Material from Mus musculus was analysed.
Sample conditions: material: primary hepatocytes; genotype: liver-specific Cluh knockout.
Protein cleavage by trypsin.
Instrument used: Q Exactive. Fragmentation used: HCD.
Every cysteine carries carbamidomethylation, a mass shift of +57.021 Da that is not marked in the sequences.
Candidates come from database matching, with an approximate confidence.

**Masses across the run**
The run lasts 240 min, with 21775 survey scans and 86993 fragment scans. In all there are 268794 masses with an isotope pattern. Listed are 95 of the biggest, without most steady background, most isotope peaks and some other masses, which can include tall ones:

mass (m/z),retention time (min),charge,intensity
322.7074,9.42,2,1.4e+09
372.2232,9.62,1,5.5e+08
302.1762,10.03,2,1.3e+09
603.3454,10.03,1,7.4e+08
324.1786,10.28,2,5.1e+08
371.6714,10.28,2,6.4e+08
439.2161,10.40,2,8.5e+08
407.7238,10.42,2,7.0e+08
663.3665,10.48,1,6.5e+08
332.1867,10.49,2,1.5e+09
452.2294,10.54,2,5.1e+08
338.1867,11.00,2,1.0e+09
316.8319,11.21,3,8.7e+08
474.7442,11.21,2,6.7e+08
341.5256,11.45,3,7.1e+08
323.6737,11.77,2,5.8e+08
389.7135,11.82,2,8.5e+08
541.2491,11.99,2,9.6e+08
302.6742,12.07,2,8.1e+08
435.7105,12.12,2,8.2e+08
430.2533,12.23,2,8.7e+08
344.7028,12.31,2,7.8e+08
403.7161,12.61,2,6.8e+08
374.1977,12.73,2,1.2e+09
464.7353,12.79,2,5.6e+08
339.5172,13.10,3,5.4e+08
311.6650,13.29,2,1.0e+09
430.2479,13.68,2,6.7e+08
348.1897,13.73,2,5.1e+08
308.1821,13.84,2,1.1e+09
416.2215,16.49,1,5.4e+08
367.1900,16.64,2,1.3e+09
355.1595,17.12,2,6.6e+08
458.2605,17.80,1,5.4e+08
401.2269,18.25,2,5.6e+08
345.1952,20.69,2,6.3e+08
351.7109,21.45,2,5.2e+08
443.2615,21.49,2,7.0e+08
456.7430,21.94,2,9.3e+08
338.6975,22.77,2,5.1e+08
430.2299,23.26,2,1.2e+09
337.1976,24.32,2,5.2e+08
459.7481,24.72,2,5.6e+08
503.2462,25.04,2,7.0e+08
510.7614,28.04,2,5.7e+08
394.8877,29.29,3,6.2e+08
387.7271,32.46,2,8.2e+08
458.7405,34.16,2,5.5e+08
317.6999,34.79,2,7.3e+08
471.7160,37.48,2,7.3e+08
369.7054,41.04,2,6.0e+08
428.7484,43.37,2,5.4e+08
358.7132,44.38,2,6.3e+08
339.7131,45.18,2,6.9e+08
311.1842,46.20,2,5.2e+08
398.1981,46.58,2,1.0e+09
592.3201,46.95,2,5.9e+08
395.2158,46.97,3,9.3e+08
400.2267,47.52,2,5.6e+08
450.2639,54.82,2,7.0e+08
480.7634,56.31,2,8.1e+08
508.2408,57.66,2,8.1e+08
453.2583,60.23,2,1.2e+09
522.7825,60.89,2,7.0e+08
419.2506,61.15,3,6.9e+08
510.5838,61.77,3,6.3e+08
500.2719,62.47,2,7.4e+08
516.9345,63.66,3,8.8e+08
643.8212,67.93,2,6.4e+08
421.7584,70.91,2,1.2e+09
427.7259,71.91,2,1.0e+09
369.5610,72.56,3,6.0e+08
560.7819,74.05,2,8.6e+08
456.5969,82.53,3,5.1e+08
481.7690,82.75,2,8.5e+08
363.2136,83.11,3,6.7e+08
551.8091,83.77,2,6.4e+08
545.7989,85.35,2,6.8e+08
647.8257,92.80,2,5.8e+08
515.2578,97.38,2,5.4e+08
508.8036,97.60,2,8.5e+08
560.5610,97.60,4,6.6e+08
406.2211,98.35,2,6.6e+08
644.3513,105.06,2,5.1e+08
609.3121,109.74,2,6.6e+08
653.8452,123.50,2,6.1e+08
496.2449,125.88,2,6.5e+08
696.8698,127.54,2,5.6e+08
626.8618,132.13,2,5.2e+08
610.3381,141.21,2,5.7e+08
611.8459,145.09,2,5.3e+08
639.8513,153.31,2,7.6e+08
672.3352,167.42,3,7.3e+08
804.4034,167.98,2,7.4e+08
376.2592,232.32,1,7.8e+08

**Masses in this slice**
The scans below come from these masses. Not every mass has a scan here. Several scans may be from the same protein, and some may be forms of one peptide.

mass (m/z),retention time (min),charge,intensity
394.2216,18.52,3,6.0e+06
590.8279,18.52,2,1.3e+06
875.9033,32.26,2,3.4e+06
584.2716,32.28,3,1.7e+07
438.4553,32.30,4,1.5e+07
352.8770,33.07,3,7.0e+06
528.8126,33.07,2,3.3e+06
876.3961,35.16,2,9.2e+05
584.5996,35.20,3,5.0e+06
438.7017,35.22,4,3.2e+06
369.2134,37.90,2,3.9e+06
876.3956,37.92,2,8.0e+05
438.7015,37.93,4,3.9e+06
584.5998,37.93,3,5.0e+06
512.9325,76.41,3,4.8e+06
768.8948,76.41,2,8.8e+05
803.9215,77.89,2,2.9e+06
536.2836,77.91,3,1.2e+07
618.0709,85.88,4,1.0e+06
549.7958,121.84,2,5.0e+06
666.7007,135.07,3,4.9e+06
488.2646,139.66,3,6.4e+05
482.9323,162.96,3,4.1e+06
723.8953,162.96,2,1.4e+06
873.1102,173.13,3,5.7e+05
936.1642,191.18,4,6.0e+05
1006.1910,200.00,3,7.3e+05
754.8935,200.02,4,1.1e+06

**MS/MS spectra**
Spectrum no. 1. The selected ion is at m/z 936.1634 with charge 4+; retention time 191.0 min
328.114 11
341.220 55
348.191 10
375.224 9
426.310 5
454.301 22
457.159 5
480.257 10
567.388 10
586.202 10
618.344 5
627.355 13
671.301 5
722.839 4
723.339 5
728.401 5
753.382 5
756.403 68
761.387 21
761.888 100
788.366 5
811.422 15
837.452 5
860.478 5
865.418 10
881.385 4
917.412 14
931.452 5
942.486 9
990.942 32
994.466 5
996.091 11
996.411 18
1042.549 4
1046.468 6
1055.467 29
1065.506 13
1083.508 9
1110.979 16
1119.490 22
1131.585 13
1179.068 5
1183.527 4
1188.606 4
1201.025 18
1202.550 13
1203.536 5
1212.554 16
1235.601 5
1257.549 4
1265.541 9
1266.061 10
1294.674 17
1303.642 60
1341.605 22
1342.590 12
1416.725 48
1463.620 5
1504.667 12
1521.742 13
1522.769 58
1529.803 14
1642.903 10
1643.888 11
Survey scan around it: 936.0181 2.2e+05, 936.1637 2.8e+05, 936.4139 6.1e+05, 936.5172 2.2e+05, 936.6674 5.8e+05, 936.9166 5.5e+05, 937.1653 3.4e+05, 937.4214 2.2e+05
ID: AARLSGAEPDDEEYQEFEEMLEHAEAAQDFASR, probability 99%
From: Vacuole membrane protein 1 (Vmp1, Q99KU0)
Labelled peaks: 756.403 is b(8) | 990.942 is y(17)^2 | 1055.467 is y(18)^2 | 1341.605 is b(13) | 1119.490 is y(19)^2 | 1201.025 is y(20)^2 | 1110.979 is y(19)-17^2 | 1212.554 is b(12) | 917.412 is y(16)^2 | 1065.506 is y(10) | 1202.550 is y(11) | 627.355 is b(7) | 1504.667 is b(14) | 996.091 is y(25)^3 | 328.114 is int(PDD) | 865.418 is y(8) | 586.202 is int(PDDEE) | 480.257 is y(4) | 1083.508 is b(11) | 1265.541 is y(21)^2 | 1046.468 is y(18)-18^2 | 788.366 is y(14)^2 | 723.339 is y(6) | 671.301 is b(13)^2 | 994.466 is y(9) | 457.159 is int(EPDD) | 722.839 is y(13)^2 | 881.385 is b(16)^2

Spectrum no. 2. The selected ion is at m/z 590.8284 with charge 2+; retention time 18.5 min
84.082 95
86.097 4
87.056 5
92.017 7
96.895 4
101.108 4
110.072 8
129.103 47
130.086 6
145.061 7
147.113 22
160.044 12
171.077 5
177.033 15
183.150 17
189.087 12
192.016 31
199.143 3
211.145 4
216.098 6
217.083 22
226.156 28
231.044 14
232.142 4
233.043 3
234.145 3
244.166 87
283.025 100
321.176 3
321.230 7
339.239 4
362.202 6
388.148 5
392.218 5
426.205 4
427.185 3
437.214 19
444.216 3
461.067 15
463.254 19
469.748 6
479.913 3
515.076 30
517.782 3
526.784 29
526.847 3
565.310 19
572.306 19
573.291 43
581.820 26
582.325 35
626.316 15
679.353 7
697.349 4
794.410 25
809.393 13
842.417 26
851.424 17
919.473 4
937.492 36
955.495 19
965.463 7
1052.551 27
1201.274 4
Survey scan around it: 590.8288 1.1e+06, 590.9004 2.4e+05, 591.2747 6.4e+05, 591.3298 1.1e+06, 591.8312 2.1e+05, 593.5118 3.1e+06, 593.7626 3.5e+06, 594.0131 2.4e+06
ID: KPIYNPSHPK, probability 99%
From: Ectonucleotide pyrophosphatase/phosphodiesterase family member 1 (Enpp1, P06802)
Labelled peaks: 84.082 is imm K-17 | 244.166 is y(2) | 129.103 is y(1)-18 | 937.492 is b(8) | 582.325 is precursor-18^2+i | 526.784 is y(9)^2 | 226.156 is b(2) | 1052.551 is y(9) | 842.417 is y(7) | 581.820 is precursor-18^2 | 147.113 is y(1) | 565.310 is y(5) | 955.495 is y(8) | 110.072 is imm H | 679.353 is y(6) | 321.230 is b(3)-18 | 130.086 is y(1)-17 | 87.056 is imm N | 86.097 is imm L/I | 919.473 is b(8)-18 | 101.108 is a(1) | 339.239 is b(3)

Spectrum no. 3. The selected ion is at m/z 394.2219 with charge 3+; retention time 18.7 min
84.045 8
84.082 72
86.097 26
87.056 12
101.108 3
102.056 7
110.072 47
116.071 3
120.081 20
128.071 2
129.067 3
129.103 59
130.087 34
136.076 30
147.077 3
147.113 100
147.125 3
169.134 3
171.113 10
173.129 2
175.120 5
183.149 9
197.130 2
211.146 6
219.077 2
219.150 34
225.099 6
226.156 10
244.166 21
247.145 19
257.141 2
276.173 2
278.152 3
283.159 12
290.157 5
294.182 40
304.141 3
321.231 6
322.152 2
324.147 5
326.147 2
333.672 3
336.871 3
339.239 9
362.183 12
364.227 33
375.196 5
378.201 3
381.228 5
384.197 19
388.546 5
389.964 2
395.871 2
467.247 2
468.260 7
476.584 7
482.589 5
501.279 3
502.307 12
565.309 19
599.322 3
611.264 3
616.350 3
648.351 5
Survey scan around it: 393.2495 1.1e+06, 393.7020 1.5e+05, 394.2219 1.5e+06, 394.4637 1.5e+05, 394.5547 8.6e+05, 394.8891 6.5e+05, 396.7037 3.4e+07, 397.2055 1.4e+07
The same neutral mass as scan 2, at another charge and at about the same time. Shared peaks include that scan's b(2), b(3), y(1), y(2) and y(5).
ID: KPIYNPSHPK, probability 99%
From: Ectonucleotide pyrophosphatase/phosphodiesterase family member 1 (Enpp1, P06802)
Labelled peaks: 147.113 is y(1) | 84.082 is imm K-17 | 129.103 is y(1)-18 | 110.072 is imm H | 130.087 is y(1)-17 | 136.076 is imm Y | 86.097 is imm L/I | 244.166 is y(2) | 565.309 is y(5) | 283.159 is y(5)^2 | 87.056 is imm N | 502.307 is b(4) | 226.156 is b(2) | 339.239 is b(3) | 183.149 is int(PI-28) | 468.260 is y(4) | 225.099 is int(SH) | 211.146 is int(PI) | 321.231 is b(3)-18 | 381.228 is y(3) | 388.546 is precursor-17^3 | 599.322 is b(5)-17 | 616.350 is b(5) | 101.108 is a(1) | 304.141 is int(PSH-18) | 322.152 is int(PSH)

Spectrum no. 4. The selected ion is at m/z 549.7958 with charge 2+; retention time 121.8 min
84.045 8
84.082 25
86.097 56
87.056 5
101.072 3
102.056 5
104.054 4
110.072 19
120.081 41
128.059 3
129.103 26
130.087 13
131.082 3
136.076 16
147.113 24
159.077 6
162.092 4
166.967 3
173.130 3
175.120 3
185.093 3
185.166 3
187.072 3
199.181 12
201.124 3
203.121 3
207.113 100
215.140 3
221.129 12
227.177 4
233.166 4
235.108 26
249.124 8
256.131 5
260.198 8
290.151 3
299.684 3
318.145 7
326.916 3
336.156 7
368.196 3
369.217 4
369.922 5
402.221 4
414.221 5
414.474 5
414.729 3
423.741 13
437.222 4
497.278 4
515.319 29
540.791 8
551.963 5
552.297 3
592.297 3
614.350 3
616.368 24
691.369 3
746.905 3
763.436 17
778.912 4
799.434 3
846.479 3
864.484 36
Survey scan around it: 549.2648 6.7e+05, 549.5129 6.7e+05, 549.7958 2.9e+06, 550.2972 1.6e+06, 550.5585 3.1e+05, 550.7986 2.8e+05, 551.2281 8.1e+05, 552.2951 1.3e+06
ID: SFTFTPSALK, probability 99%
From: 7-alpha-hydroxycholest-4-en-3-one 12-alpha-hydroxylase (Cyp8b1, O88962)
Labelled peaks: 207.113 is a(2) | 86.097 is imm L/I | 120.081 is imm F | 864.484 is y(8) | 515.319 is y(5) | 129.103 is y(1)-18 | 235.108 is b(2) | 84.082 is imm K-17 | 616.368 is y(6) | 147.113 is y(1) | 763.436 is y(7) | 423.741 is y(8)-18^2 | 130.087 is y(1)-17 | 221.129 is int(FT-28) | 540.791 is precursor-18^2 | 249.124 is int(FT) | 260.198 is y(2) | 336.156 is b(3) | 318.145 is b(3)-18 | 159.077 is int(SA) | 256.131 is int(PSA) | 497.278 is y(9)-18^2 | 369.217 is int(PSAL) | 846.479 is y(8)-18 | 185.093 is int(PS) | 131.082 is int(SA-28) | 299.684 is y(6)-18^2

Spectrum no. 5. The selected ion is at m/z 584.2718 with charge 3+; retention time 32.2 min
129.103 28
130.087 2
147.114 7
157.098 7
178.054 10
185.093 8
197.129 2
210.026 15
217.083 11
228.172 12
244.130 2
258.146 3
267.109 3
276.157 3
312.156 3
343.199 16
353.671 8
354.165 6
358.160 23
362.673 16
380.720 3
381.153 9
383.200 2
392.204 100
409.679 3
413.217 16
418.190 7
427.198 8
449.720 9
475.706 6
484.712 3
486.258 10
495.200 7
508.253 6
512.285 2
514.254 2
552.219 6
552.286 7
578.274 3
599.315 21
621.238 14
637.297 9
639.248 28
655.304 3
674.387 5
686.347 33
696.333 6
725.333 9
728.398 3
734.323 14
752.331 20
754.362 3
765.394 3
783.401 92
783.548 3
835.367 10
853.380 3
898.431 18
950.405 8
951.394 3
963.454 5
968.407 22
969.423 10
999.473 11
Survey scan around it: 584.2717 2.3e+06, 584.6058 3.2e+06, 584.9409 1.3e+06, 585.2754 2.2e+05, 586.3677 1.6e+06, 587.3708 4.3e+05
ID: DQHNGSLTDPSSVHEK, probability 99%
From: Vacuole membrane protein 1 (Vmp1, Q99KU0)
Labelled peaks: 392.204 is y(7)^2 | 783.401 is y(7) | 686.347 is y(6) | 129.103 is y(1)-18 | 639.248 is b(6) | 968.407 is b(9) | 599.315 is y(5) | 752.331 is b(7) | 898.431 is y(8) | 413.217 is y(3) | 734.323 is b(7)-18 | 621.238 is b(6)-18 | 217.083 is int(TD) | 999.473 is y(9) | 835.367 is b(8)-18 | 637.297 is int(PSSVHE) | 381.153 is b(3) | 449.720 is y(8)^2 | 427.198 is b(8)^2 | 185.093 is int(PS) | 950.405 is b(9)-18 | 147.114 is y(1) | 418.190 is b(8)-18^2 | 495.200 is b(4) | 157.098 is int(PS-28) | 508.253 is int(PSSVH) | 552.219 is b(5) | 475.706 is b(9)-18^2 | 853.380 is b(8) | 484.712 is b(9)^2 | 951.394 is b(9)-17 | 276.157 is y(2) | 258.146 is y(2)-18 | 578.274 is precursor-18^3 | 267.109 is int(HE) | 754.362 is y(14)^2 | 765.394 is y(7)-18 | 512.285 is y(4) | 383.200 is y(7)-18^2 | 130.087 is y(1)-17

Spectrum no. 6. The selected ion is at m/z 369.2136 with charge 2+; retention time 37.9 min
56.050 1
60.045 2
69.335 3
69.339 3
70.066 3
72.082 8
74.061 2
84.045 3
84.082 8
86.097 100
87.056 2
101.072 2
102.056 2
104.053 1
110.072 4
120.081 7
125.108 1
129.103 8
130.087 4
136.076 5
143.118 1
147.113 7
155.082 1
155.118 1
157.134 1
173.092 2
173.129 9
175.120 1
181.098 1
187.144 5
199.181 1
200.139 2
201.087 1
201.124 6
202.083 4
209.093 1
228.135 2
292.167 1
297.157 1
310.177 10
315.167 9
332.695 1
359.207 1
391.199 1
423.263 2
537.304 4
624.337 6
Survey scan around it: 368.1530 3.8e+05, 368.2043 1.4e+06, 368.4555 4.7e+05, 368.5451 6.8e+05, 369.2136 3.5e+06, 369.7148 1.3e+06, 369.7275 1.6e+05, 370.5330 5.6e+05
ID: unidentified

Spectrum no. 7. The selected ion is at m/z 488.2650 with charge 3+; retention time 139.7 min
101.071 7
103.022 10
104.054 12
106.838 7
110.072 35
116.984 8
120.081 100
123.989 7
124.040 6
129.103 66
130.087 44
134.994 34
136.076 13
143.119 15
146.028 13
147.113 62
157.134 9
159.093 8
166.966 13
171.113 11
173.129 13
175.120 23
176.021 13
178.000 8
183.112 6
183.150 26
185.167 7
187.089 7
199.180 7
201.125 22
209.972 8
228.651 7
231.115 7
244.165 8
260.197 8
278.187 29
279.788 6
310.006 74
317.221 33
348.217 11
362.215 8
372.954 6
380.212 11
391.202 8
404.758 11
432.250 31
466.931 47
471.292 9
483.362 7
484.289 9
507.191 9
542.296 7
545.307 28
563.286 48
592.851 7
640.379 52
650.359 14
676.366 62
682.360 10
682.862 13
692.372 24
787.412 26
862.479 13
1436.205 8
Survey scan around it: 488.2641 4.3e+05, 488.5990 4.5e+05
ID: VDRLVGM[Oxidation]LMDGLK, probability 99%
From: Ectonucleotide pyrophosphatase/phosphodiesterase family member 1 (Enpp1, P06802)
Labelled peaks: 129.103 is y(1)-18 | 676.366 is y(6) | 147.113 is y(1) | 640.379 is b(6) | 563.286 is y(5) | 466.931 is precursor-64^3 | 130.087 is y(1)-17 | 317.221 is y(3) | 432.250 is y(4) | 787.412 is b(7) | 650.359 is y(12)-64^2 | 682.862 is y(12)^2+i | 104.054 is imm M | 682.360 is y(12)^2 | 484.289 is b(4) | 260.197 is y(2)

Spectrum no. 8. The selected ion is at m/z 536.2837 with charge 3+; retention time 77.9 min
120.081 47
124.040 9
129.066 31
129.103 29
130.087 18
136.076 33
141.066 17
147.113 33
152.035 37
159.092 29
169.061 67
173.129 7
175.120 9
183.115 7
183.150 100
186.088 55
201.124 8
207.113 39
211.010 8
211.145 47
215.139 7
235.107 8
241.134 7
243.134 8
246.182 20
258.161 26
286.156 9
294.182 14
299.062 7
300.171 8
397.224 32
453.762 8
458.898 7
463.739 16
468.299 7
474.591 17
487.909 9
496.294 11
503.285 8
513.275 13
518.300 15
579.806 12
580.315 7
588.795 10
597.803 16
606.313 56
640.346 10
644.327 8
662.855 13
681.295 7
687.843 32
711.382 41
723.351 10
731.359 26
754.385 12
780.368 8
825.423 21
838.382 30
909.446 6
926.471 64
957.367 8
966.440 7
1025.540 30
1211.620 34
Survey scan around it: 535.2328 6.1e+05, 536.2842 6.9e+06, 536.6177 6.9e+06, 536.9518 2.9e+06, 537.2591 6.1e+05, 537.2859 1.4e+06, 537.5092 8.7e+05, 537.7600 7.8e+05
ID: GQPIWVTANHQEVK, probability 99%
From: Ectonucleotide pyrophosphatase/phosphodiesterase family member 1 (Enpp1, P06802)
Labelled peaks: 183.150 is int(PI-28) | 169.061 is b(2)-17 | 926.471 is y(8) | 606.313 is y(10)^2 | 186.088 is b(2) | 211.145 is int(PI) | 711.382 is y(12)^2 | 1211.620 is y(10) | 147.113 is y(1) | 397.224 is int(PIW) | 1025.540 is y(9) | 159.092 is imm W | 129.103 is y(1)-18 | 258.161 is int(WV-28) | 825.423 is y(7) | 246.182 is y(2) | 130.087 is y(1)-17 | 474.591 is y(12)^3 | 463.739 is y(8)^2 | 597.803 is y(10)-17^2 | 662.855 is y(11)^2 | 513.275 is y(9)^2 | 754.385 is y(6) | 496.294 is int(PIWV) | 640.346 is y(5) | 286.156 is int(WV) | 300.171 is int(IW) | 503.285 is y(4) | 201.124 is int(VT) | 173.129 is int(VT-28) | 183.115 is int(VT-18) | 909.446 is y(8)-17

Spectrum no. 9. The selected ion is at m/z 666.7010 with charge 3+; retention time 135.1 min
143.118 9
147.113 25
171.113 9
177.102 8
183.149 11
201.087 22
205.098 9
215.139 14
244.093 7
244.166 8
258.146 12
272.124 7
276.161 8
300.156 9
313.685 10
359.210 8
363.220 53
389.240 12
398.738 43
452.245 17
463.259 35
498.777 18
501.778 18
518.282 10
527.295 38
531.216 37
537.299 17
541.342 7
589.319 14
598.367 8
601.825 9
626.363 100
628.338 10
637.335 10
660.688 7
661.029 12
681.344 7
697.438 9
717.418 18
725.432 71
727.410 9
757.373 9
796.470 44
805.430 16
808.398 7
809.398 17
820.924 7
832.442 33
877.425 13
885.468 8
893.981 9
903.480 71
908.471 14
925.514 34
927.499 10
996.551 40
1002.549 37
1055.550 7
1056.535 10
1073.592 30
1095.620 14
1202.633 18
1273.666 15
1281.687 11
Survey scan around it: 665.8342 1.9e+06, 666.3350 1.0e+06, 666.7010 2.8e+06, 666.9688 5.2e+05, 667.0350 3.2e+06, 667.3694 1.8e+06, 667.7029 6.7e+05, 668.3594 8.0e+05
ID: RDAALVVAEAVADKAELEK, probability 99%
From: Ran GTPase-activating protein 1 (Rangap1, P46061)
Labelled peaks: 626.363 is b(6) | 725.432 is b(7) | 903.480 is y(8) | 363.220 is b(7)^2 | 796.470 is b(8) | 398.738 is b(8)^2 | 996.551 is b(10) | 527.295 is b(5) | 1002.549 is y(9) | 463.259 is b(9)^2 | 925.514 is b(9) | 832.442 is y(7) | 1073.592 is y(10) | 147.113 is y(1) | 201.087 is int(AE) | 1202.633 is y(11) | 501.778 is y(9)^2 | 717.418 is y(6) | 498.777 is b(10)^2 | 537.299 is y(10)^2 | 452.245 is y(8)^2 | 805.430 is b(16)^2 | 1273.666 is y(12) | 589.319 is y(5) | 1095.620 is b(11) | 258.146 is y(2)-18 | 661.029 is precursor-17^3 | 389.240 is y(3) | 1281.687 is b(13) | 518.282 is y(4) | 637.335 is y(12)^2 | 313.685 is b(6)^2 | 628.338 is y(12)-18^2 | 300.156 is int(VAE) | 697.438 is a(7) | 143.118 is int(VA-28) | 171.113 is int(VA) | 885.468 is y(8)-18 | 598.367 is a(6) | 359.210 is y(6)^2 | 272.124 is int(AEA)

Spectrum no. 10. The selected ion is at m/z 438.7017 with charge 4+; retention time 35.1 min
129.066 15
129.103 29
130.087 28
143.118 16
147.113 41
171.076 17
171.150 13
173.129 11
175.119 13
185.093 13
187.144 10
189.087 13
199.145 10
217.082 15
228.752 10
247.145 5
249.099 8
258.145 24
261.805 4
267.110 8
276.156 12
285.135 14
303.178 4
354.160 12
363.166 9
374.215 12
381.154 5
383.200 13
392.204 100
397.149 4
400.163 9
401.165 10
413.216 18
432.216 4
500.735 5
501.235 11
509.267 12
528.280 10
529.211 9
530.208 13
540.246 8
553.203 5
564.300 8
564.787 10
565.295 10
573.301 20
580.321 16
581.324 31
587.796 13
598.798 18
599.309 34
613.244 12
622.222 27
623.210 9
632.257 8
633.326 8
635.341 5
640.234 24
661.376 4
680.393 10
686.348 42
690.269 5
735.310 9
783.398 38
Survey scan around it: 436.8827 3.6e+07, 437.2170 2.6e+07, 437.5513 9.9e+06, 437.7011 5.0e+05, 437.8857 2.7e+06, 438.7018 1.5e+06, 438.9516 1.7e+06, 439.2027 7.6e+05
Against scan 5, the neutral mass is about 0.98 Da heavier. Recurring here: scan 5's b(3), y(1), y(2), y(3), y(6), y(7) and y(7)^2. Shifted by that mass: that scan's b(5) to 553.203, b(6) to 640.234.
ID: DQHN[Deamidated]GSLTDPSSVHEK, probability 90%
From: Vacuole membrane protein 1 (Vmp1, Q99KU0)
Labelled peaks: 392.204 is y(7)^2 | 686.348 is y(6) | 147.113 is y(1) | 783.398 is y(7) | 129.103 is y(1)-18 | 130.087 is y(1)-17 | 622.222 is b(6)-18 | 258.145 is y(2)-18 | 640.234 is b(6) | 413.216 is y(3) | 217.082 is int(TD) | 185.093 is int(PS) | 383.200 is y(7)-18^2 | 189.087 is int(TD-28) | 276.156 is y(2) | 401.165 is int(TDPS) | 735.310 is b(7)-18 | 623.210 is b(6)-17 | 267.110 is int(HE) | 249.099 is int(HE-18) | 381.154 is b(3) | 553.203 is b(5) | 261.805 is y(7)^3 | 397.149 is int(HN[Deamidated]GS)

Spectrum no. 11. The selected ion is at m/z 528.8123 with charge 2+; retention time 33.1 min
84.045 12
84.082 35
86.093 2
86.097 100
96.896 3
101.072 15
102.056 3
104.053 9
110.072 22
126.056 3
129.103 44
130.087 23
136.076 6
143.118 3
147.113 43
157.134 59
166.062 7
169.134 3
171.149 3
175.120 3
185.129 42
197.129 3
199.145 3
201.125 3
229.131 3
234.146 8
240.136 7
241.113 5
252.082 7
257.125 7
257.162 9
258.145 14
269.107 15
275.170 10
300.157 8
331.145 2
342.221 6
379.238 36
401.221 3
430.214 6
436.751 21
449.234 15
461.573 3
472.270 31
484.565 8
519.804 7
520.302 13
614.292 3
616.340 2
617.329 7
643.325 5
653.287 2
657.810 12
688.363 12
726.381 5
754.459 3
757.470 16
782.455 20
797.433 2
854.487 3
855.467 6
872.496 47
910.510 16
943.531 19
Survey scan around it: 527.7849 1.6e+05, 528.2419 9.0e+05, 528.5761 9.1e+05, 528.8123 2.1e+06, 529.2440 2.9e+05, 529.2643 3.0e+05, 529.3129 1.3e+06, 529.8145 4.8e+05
ID: LADGGRLVQK, probability 99%
From: NSFL1 cofactor p47 (Nsfl1c, Q9CZ44)
Labelled peaks: 86.097 is imm L/I | 157.134 is a(2) | 872.496 is y(8) | 129.103 is y(1)-18 | 147.113 is y(1) | 185.129 is b(2) | 379.238 is y(7)^2 | 84.082 is imm K-17 | 472.270 is y(9)^2 | 130.087 is y(1)-17 | 436.751 is y(8)^2 | 782.455 is b(8) | 943.531 is y(9) | 757.470 is y(7) | 910.510 is b(9) | 101.072 is imm Q | 258.145 is y(2)-17 | 520.302 is precursor-17^2 | 84.045 is imm Q-17 | 275.170 is y(2) | 257.162 is y(2)-18 | 300.157 is b(3) | 519.804 is precursor-18^2 | 855.467 is y(8)-17 | 854.487 is y(8)-18 | 754.459 is a(8)

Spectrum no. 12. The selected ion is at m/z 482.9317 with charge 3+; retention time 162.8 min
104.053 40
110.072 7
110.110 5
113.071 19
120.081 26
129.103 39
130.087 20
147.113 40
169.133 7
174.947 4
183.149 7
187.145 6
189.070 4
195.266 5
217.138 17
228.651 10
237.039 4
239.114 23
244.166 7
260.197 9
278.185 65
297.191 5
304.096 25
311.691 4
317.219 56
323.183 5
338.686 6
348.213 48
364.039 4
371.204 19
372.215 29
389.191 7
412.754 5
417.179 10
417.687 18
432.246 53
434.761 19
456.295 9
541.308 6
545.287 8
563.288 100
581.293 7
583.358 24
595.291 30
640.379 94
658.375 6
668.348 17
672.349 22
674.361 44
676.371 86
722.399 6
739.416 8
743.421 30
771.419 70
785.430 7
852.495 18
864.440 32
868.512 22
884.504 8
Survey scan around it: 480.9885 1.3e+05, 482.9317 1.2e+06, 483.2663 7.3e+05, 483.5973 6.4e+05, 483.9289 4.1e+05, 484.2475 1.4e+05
Relative to scan 7, this peptide measures about 16.00 Da lighter. The peaks in common include that scan's b(6), y(1), y(2), y(3), y(4), y(5) and y(6). Shifted by that mass, divided by the ion's charge: scan 7's b(7) to 771.419, y(12)^2 to 674.361.
ID: VDRLVGMLMDGLK, probability 99%
From: Ectonucleotide pyrophosphatase/phosphodiesterase family member 1 (Enpp1, P06802)
Labelled peaks: 563.288 is y(5) | 640.379 is b(6) | 676.371 is y(6) | 771.419 is b(7) | 317.219 is y(3) | 432.246 is y(4) | 674.361 is y(12)^2 | 104.053 is imm M | 147.113 is y(1) | 129.103 is y(1)-18 | 864.440 is y(8) | 743.421 is a(7) | 304.096 is int(MDG) | 583.358 is b(5) | 130.087 is y(1)-17 | 371.204 is b(3) | 417.179 is int(LMDG) | 260.197 is y(2) | 884.504 is b(8) | 338.686 is y(6)^2 | 189.070 is int(GM) | 311.691 is b(6)-18^2

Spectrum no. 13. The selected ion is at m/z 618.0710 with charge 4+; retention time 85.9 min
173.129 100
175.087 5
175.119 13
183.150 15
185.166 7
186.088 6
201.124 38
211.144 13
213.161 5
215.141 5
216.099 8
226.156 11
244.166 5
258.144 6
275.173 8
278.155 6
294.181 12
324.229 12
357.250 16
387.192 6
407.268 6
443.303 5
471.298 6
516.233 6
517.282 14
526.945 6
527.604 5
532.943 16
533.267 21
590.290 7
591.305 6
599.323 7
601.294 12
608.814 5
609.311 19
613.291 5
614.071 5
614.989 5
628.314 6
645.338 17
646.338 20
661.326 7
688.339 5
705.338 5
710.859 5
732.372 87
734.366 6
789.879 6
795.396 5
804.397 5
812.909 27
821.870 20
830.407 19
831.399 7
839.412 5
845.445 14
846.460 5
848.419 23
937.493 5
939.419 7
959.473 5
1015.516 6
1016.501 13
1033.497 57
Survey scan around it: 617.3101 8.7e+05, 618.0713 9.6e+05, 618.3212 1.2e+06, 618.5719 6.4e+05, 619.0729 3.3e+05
ID: KPIYNPSHPKEEGFLSQCPIK, probability 90%
From: Ectonucleotide pyrophosphatase/phosphodiesterase family member 1 (Enpp1, P06802)
Labelled peaks: 732.372 is y(6) | 812.909 is b(14)^2 | 646.338 is b(11)^2 | 645.338 is y(5) | 357.250 is y(3) | 845.445 is y(7) | 517.282 is y(4) | 226.156 is b(2) | 599.323 is b(5)-17 | 628.314 is y(5)-17 | 937.493 is b(8) | 804.397 is b(14)-17^2 | 710.859 is b(12)^2

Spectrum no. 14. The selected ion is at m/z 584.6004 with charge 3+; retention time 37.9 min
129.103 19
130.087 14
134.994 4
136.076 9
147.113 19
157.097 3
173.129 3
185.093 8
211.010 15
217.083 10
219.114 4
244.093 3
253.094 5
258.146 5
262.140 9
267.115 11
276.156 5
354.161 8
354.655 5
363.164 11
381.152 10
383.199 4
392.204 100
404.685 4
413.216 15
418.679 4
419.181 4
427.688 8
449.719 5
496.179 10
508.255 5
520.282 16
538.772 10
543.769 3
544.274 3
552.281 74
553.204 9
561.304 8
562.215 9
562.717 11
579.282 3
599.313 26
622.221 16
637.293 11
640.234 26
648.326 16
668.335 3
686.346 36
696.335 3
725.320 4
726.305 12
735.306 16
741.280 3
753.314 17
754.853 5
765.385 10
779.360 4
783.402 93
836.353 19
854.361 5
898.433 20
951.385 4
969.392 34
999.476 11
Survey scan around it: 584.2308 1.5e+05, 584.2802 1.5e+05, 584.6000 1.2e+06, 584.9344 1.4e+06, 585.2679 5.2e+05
Same neutral mass as scan 10, at another charge, but 3 min later. Shared peaks include scan 10's b(5), b(6), y(1), y(2), y(3), y(6), y(7) and y(7)^2.
ID: DQHN[Deamidated]GSLTDPSSVHEK, probability 99%
From: Vacuole membrane protein 1 (Vmp1, Q99KU0)
Labelled peaks: 392.204 is y(7)^2 | 783.402 is y(7) | 686.346 is y(6) | 969.392 is b(9) | 640.234 is b(6) | 599.313 is y(5) | 898.433 is y(8) | 147.113 is y(1) | 129.103 is y(1)-18 | 836.353 is b(8)-18 | 753.314 is b(7) | 622.221 is b(6)-18 | 735.306 is b(7)-18 | 413.216 is y(3) | 130.087 is y(1)-17 | 999.476 is y(9) | 637.293 is int(PSSVHE) | 765.385 is y(7)-18 | 381.152 is b(3) | 496.179 is b(4) | 217.083 is int(TD) | 553.204 is b(5) | 185.093 is int(PS) | 427.688 is b(8)^2 | 276.156 is y(2) | 449.719 is y(8)^2 | 258.146 is y(2)-18 | 508.255 is int(PSSVH) | 854.361 is b(8) | 253.094 is int(HN[Deamidated]) | 754.853 is y(14)^2 | 419.181 is b(8)-18^2+i | 418.679 is b(8)-18^2 | 383.199 is y(7)-18^2 | 725.320 is a(7) | 951.385 is b(9)-18 | 244.093 is b(2) | 157.097 is int(PS-28) | 668.335 is y(6)-18

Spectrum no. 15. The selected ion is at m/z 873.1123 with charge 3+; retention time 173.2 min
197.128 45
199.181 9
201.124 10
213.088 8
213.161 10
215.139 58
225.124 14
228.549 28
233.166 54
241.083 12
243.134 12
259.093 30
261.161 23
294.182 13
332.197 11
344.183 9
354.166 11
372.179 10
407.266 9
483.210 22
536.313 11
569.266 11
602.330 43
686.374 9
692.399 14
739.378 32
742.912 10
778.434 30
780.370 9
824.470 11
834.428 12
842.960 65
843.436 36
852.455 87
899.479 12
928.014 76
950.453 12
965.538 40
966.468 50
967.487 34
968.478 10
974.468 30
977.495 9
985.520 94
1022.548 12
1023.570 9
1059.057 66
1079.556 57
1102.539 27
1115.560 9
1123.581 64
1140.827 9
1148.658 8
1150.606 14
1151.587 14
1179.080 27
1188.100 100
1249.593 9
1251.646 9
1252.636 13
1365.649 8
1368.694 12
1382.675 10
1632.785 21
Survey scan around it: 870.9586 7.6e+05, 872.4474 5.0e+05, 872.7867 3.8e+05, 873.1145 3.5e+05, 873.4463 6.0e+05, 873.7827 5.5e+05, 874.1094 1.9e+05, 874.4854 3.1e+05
ID: EIEEFDGLEALRLEGNTVGVEAAR, probability 99%
From: Ran GTPase-activating protein 1 (Rangap1, P46061)
Labelled peaks: 1188.100 is y(22)^2 | 985.520 is y(19)^2 | 928.014 is y(18)^2 | 1059.057 is y(20)^2 | 842.960 is y(16)^2 | 1123.581 is y(21)^2 | 215.139 is a(2) | 602.330 is y(6) | 778.434 is y(15)^2 | 259.093 is int(EE) | 1102.539 is y(11) | 1179.080 is y(22)-18^2 | 483.210 is b(4)-18 | 225.124 is b(2)-18 | 243.134 is b(2) | 950.453 is b(17)-17^2 | 241.083 is int(EE-18) | 354.166 is b(3)-18 | 372.179 is b(3) | 742.912 is y(14)^2 | 201.124 is int(TV) | 686.374 is y(13)^2 | 344.183 is a(3)

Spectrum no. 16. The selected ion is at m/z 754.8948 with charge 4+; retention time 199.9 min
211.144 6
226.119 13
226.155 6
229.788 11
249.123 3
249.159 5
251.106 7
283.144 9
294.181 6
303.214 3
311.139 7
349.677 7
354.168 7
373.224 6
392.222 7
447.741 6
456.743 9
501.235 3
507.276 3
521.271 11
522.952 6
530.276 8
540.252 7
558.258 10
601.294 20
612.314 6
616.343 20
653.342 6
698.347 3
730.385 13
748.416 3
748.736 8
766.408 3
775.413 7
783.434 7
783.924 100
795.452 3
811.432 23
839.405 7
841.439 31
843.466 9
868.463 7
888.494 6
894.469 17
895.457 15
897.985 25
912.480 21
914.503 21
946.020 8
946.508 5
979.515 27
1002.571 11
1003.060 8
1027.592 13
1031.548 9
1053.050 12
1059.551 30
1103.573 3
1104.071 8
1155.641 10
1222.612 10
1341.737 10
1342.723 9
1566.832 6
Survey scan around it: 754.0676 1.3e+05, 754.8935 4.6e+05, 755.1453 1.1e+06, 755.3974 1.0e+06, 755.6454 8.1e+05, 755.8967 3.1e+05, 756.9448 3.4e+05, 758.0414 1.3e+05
ID: SDRIEPLTFYLDPQWQLALNPSERK, probability 99%
From: Ectonucleotide pyrophosphatase/phosphodiesterase family member 1 (Enpp1, P06802)
Labelled peaks: 783.924 is y(13)^2 | 841.439 is y(14)^2 | 1059.551 is b(9) | 979.515 is y(16)^2 | 897.985 is y(15)^2 | 811.432 is b(7) | 912.480 is b(8) | 914.503 is y(8) | 601.294 is b(5) | 616.343 is y(5) | 894.469 is b(8)-18 | 895.457 is b(8)-17 | 1027.592 is y(9) | 730.385 is y(6) | 226.119 is int(PQ) | 1053.050 is y(17)^2 | 521.271 is b(9)-18^2 | 1341.737 is y(11) | 1155.641 is y(10) | 1222.612 is b(10) | 283.144 is int(FY-28) | 456.743 is b(8)^2 | 843.466 is y(7) | 1031.548 is a(9) | 530.276 is b(9)^2 | 1104.071 is y(18)^2+i | 349.677 is b(6)^2 | 783.434 is a(7) | 311.139 is int(FY) | 775.413 is y(13)-17^2 | 211.144 is int(PL) | 447.741 is b(8)-18^2 | 1566.832 is y(13) | 653.342 is y(16)^3 | 522.952 is y(13)^3 | 249.123 is int(TF) | 1103.573 is y(18)^2 | 303.214 is y(2) | 698.347 is b(6)

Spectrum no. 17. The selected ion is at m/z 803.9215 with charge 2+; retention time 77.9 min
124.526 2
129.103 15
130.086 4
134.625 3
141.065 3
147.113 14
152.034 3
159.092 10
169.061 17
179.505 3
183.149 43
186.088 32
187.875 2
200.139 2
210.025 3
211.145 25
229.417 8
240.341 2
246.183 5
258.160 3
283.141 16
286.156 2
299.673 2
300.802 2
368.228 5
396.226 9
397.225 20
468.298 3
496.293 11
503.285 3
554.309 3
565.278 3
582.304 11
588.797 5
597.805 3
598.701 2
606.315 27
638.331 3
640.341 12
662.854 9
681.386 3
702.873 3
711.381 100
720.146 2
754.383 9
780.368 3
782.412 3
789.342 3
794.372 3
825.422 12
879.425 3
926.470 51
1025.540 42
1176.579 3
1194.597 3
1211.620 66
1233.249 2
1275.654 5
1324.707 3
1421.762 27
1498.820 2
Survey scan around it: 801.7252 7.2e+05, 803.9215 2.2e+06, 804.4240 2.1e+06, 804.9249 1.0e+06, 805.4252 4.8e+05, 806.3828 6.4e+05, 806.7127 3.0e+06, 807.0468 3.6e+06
The same neutral mass as scan 8, at another charge and at about the same time. The peaks in common include scan 8's y(6), y(7), y(8), y(9), y(10), y(10)^2, y(11)^2 and y(12)^2.
ID: GQPIWVTANHQEVK, probability 99%
From: Ectonucleotide pyrophosphatase/phosphodiesterase family member 1 (Enpp1, P06802)
Labelled peaks: 711.381 is y(12)^2 | 1211.620 is y(10) | 926.470 is y(8) | 183.149 is int(PI-28) | 1025.540 is y(9) | 186.088 is b(2) | 606.315 is y(10)^2 | 1421.762 is y(12) | 211.145 is int(PI) | 397.225 is int(PIW) | 169.061 is b(2)-17 | 283.141 is b(3) | 129.103 is y(1)-18 | 147.113 is y(1) | 825.422 is y(7) | 640.341 is y(5) | 496.293 is int(PIWV) | 582.304 is b(5) | 159.092 is imm W | 754.383 is y(6) | 662.854 is y(11)^2 | 396.226 is b(4) | 246.183 is y(2) | 368.228 is a(4) | 130.086 is y(1)-17 | 1194.597 is y(10)-17 | 503.285 is y(4) | 702.873 is y(12)-17^2 | 554.309 is a(5) | 597.805 is y(10)-17^2 | 782.412 is b(7) | 258.160 is int(WV-28) | 1324.707 is y(11) | 565.278 is b(5)-17 | 286.156 is int(WV)

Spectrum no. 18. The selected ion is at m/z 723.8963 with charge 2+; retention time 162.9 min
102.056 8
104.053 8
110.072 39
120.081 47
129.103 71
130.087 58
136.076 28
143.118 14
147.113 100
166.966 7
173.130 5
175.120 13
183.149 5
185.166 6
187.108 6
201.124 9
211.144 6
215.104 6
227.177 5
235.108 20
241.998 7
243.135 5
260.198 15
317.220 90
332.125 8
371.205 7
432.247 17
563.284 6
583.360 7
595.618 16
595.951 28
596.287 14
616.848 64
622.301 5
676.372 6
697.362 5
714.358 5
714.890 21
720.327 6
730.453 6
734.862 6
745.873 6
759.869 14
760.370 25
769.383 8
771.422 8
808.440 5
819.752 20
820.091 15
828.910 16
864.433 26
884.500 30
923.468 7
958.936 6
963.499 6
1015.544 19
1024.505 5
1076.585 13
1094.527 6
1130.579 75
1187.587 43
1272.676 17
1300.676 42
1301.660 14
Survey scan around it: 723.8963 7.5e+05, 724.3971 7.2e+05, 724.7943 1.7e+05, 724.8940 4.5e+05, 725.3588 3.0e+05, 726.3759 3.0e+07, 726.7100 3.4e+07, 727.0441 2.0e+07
Same neutral mass as scan 12, in a different charge state and at about the same time. Shared peaks include scan 12's b(8), y(1), y(2), y(3), y(4), y(5), y(6) and y(8).
ID: VDRLVGMLMDGLK, probability 99%
From: Ectonucleotide pyrophosphatase/phosphodiesterase family member 1 (Enpp1, P06802)
Labelled peaks: 147.113 is y(1) | 317.220 is y(3) | 1130.579 is b(10) | 129.103 is y(1)-18 | 616.848 is y(11)^2 | 130.087 is y(1)-17 | 1187.587 is b(11) | 1300.676 is b(12) | 884.500 is b(8) | 864.433 is y(8) | 714.890 is precursor-18^2 | 1015.544 is b(9) | 1272.676 is a(12) | 432.247 is y(4) | 260.198 is y(2) | 1076.585 is y(10) | 104.053 is imm M | 771.422 is b(7) | 583.360 is b(5) | 371.205 is b(3) | 563.284 is y(5) | 187.108 is a(2) | 963.499 is y(9) | 215.104 is b(2) | 676.372 is y(6)

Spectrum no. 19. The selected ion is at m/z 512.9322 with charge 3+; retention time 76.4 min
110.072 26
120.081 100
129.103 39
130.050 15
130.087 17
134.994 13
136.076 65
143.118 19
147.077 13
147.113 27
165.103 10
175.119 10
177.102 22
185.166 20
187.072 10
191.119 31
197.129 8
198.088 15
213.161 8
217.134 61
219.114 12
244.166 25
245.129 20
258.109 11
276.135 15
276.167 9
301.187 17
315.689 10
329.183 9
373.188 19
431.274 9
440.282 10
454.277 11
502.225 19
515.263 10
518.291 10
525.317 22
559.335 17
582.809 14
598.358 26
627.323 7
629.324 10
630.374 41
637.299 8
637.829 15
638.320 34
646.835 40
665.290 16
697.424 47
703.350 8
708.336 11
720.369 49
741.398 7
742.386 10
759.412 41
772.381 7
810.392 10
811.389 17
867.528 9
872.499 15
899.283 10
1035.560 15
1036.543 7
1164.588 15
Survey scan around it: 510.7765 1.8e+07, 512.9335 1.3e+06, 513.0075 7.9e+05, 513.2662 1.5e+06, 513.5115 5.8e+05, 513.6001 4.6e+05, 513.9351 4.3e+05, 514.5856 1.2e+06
ID: PFQEYLEAQRQK, probability 99%
From: Vacuole membrane protein 1 (Vmp1, Q99KU0)
Labelled peaks: 120.081 is imm F | 136.076 is imm Y | 217.134 is a(2) | 720.369 is y(11)^2 | 759.412 is y(6) | 630.374 is y(5) | 646.835 is y(10)^2 | 129.103 is y(1)-18 | 638.320 is y(10)-17^2 | 147.113 is y(1) | 245.129 is b(2) | 502.225 is b(4) | 373.188 is b(3) | 130.087 is y(1)-17 | 559.335 is y(4) | 665.290 is b(5) | 1035.560 is y(8) | 276.135 is int(FQ) | 637.829 is y(10)-18^2 | 872.499 is y(7) | 582.809 is y(9)^2 | 258.109 is int(QE) | 518.291 is y(8)^2 | 742.386 is y(6)-17 | 315.689 is y(5)^2 | 431.274 is y(3) | 637.299 is a(5) | 741.398 is y(6)-18

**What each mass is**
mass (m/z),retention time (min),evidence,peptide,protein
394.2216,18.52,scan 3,KPIYNPSHPK,Enpp1
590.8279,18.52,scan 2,KPIYNPSHPK,Enpp1
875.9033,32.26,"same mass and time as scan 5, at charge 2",DQHNGSLTDPSSVHEK,Vmp1
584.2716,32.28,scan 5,DQHNGSLTDPSSVHEK,Vmp1
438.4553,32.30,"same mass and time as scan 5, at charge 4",DQHNGSLTDPSSVHEK,Vmp1
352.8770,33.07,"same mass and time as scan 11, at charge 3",LADGGRLVQK,Nsfl1c
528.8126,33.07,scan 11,LADGGRLVQK,Nsfl1c
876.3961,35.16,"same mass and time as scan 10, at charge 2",DQHN[Deamidated]GSLTDPSSVHEK,Vmp1
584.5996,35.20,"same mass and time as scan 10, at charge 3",DQHN[Deamidated]GSLTDPSSVHEK,Vmp1
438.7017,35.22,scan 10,DQHN[Deamidated]GSLTDPSSVHEK,Vmp1
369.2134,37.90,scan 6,unassigned,-
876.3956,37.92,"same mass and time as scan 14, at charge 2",DQHN[Deamidated]GSLTDPSSVHEK,Vmp1
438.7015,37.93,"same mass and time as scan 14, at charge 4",DQHN[Deamidated]GSLTDPSSVHEK,Vmp1
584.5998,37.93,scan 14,DQHN[Deamidated]GSLTDPSSVHEK,Vmp1
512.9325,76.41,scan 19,PFQEYLEAQRQK,Vmp1
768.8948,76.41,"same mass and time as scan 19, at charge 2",PFQEYLEAQRQK,Vmp1
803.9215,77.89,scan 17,GQPIWVTANHQEVK,Enpp1
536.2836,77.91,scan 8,GQPIWVTANHQEVK,Enpp1
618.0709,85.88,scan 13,KPIYNPSHPKEEGFLSQCPIK,Enpp1
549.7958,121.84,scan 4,SFTFTPSALK,Cyp8b1
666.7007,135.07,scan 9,RDAALVVAEAVADKAELEK,Rangap1
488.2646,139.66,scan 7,VDRLVGM[Oxidation]LMDGLK,Enpp1
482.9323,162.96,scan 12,VDRLVGMLMDGLK,Enpp1
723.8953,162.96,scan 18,VDRLVGMLMDGLK,Enpp1
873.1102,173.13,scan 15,EIEEFDGLEALRLEGNTVGVEAAR,Rangap1
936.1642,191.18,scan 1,AARLSGAEPDDEEYQEFEEMLEHAEAAQDFASR,Vmp1
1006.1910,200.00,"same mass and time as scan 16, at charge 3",SDRIEPLTFYLDPQWQLALNPSERK,Enpp1
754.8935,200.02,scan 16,SDRIEPLTFYLDPQWQLALNPSERK,Enpp1

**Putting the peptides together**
- Scans 1, 5, 10, 14 and 19: 3 peptides of Vacuole membrane protein 1 (Vmp1, Q99KU0). These scans cover residues 18-33, 211-243 and 337-348 of its 406 residues.
- Scans 2, 3, 7, 8, 12, 13, 16, 17 and 18: 5 peptides of Ectonucleotide pyrophosphatase/phosphodiesterase family member 1 (Enpp1, P06802). These scans cover residues 285-298, 378-390, 486-510 and 579-599 of its 906 residues.
- Scans 9 and 15: 2 peptides of Ran GTPase-activating protein 1 (Rangap1, P46061). These scans cover residues 44-67 and 307-325 of its 589 residues.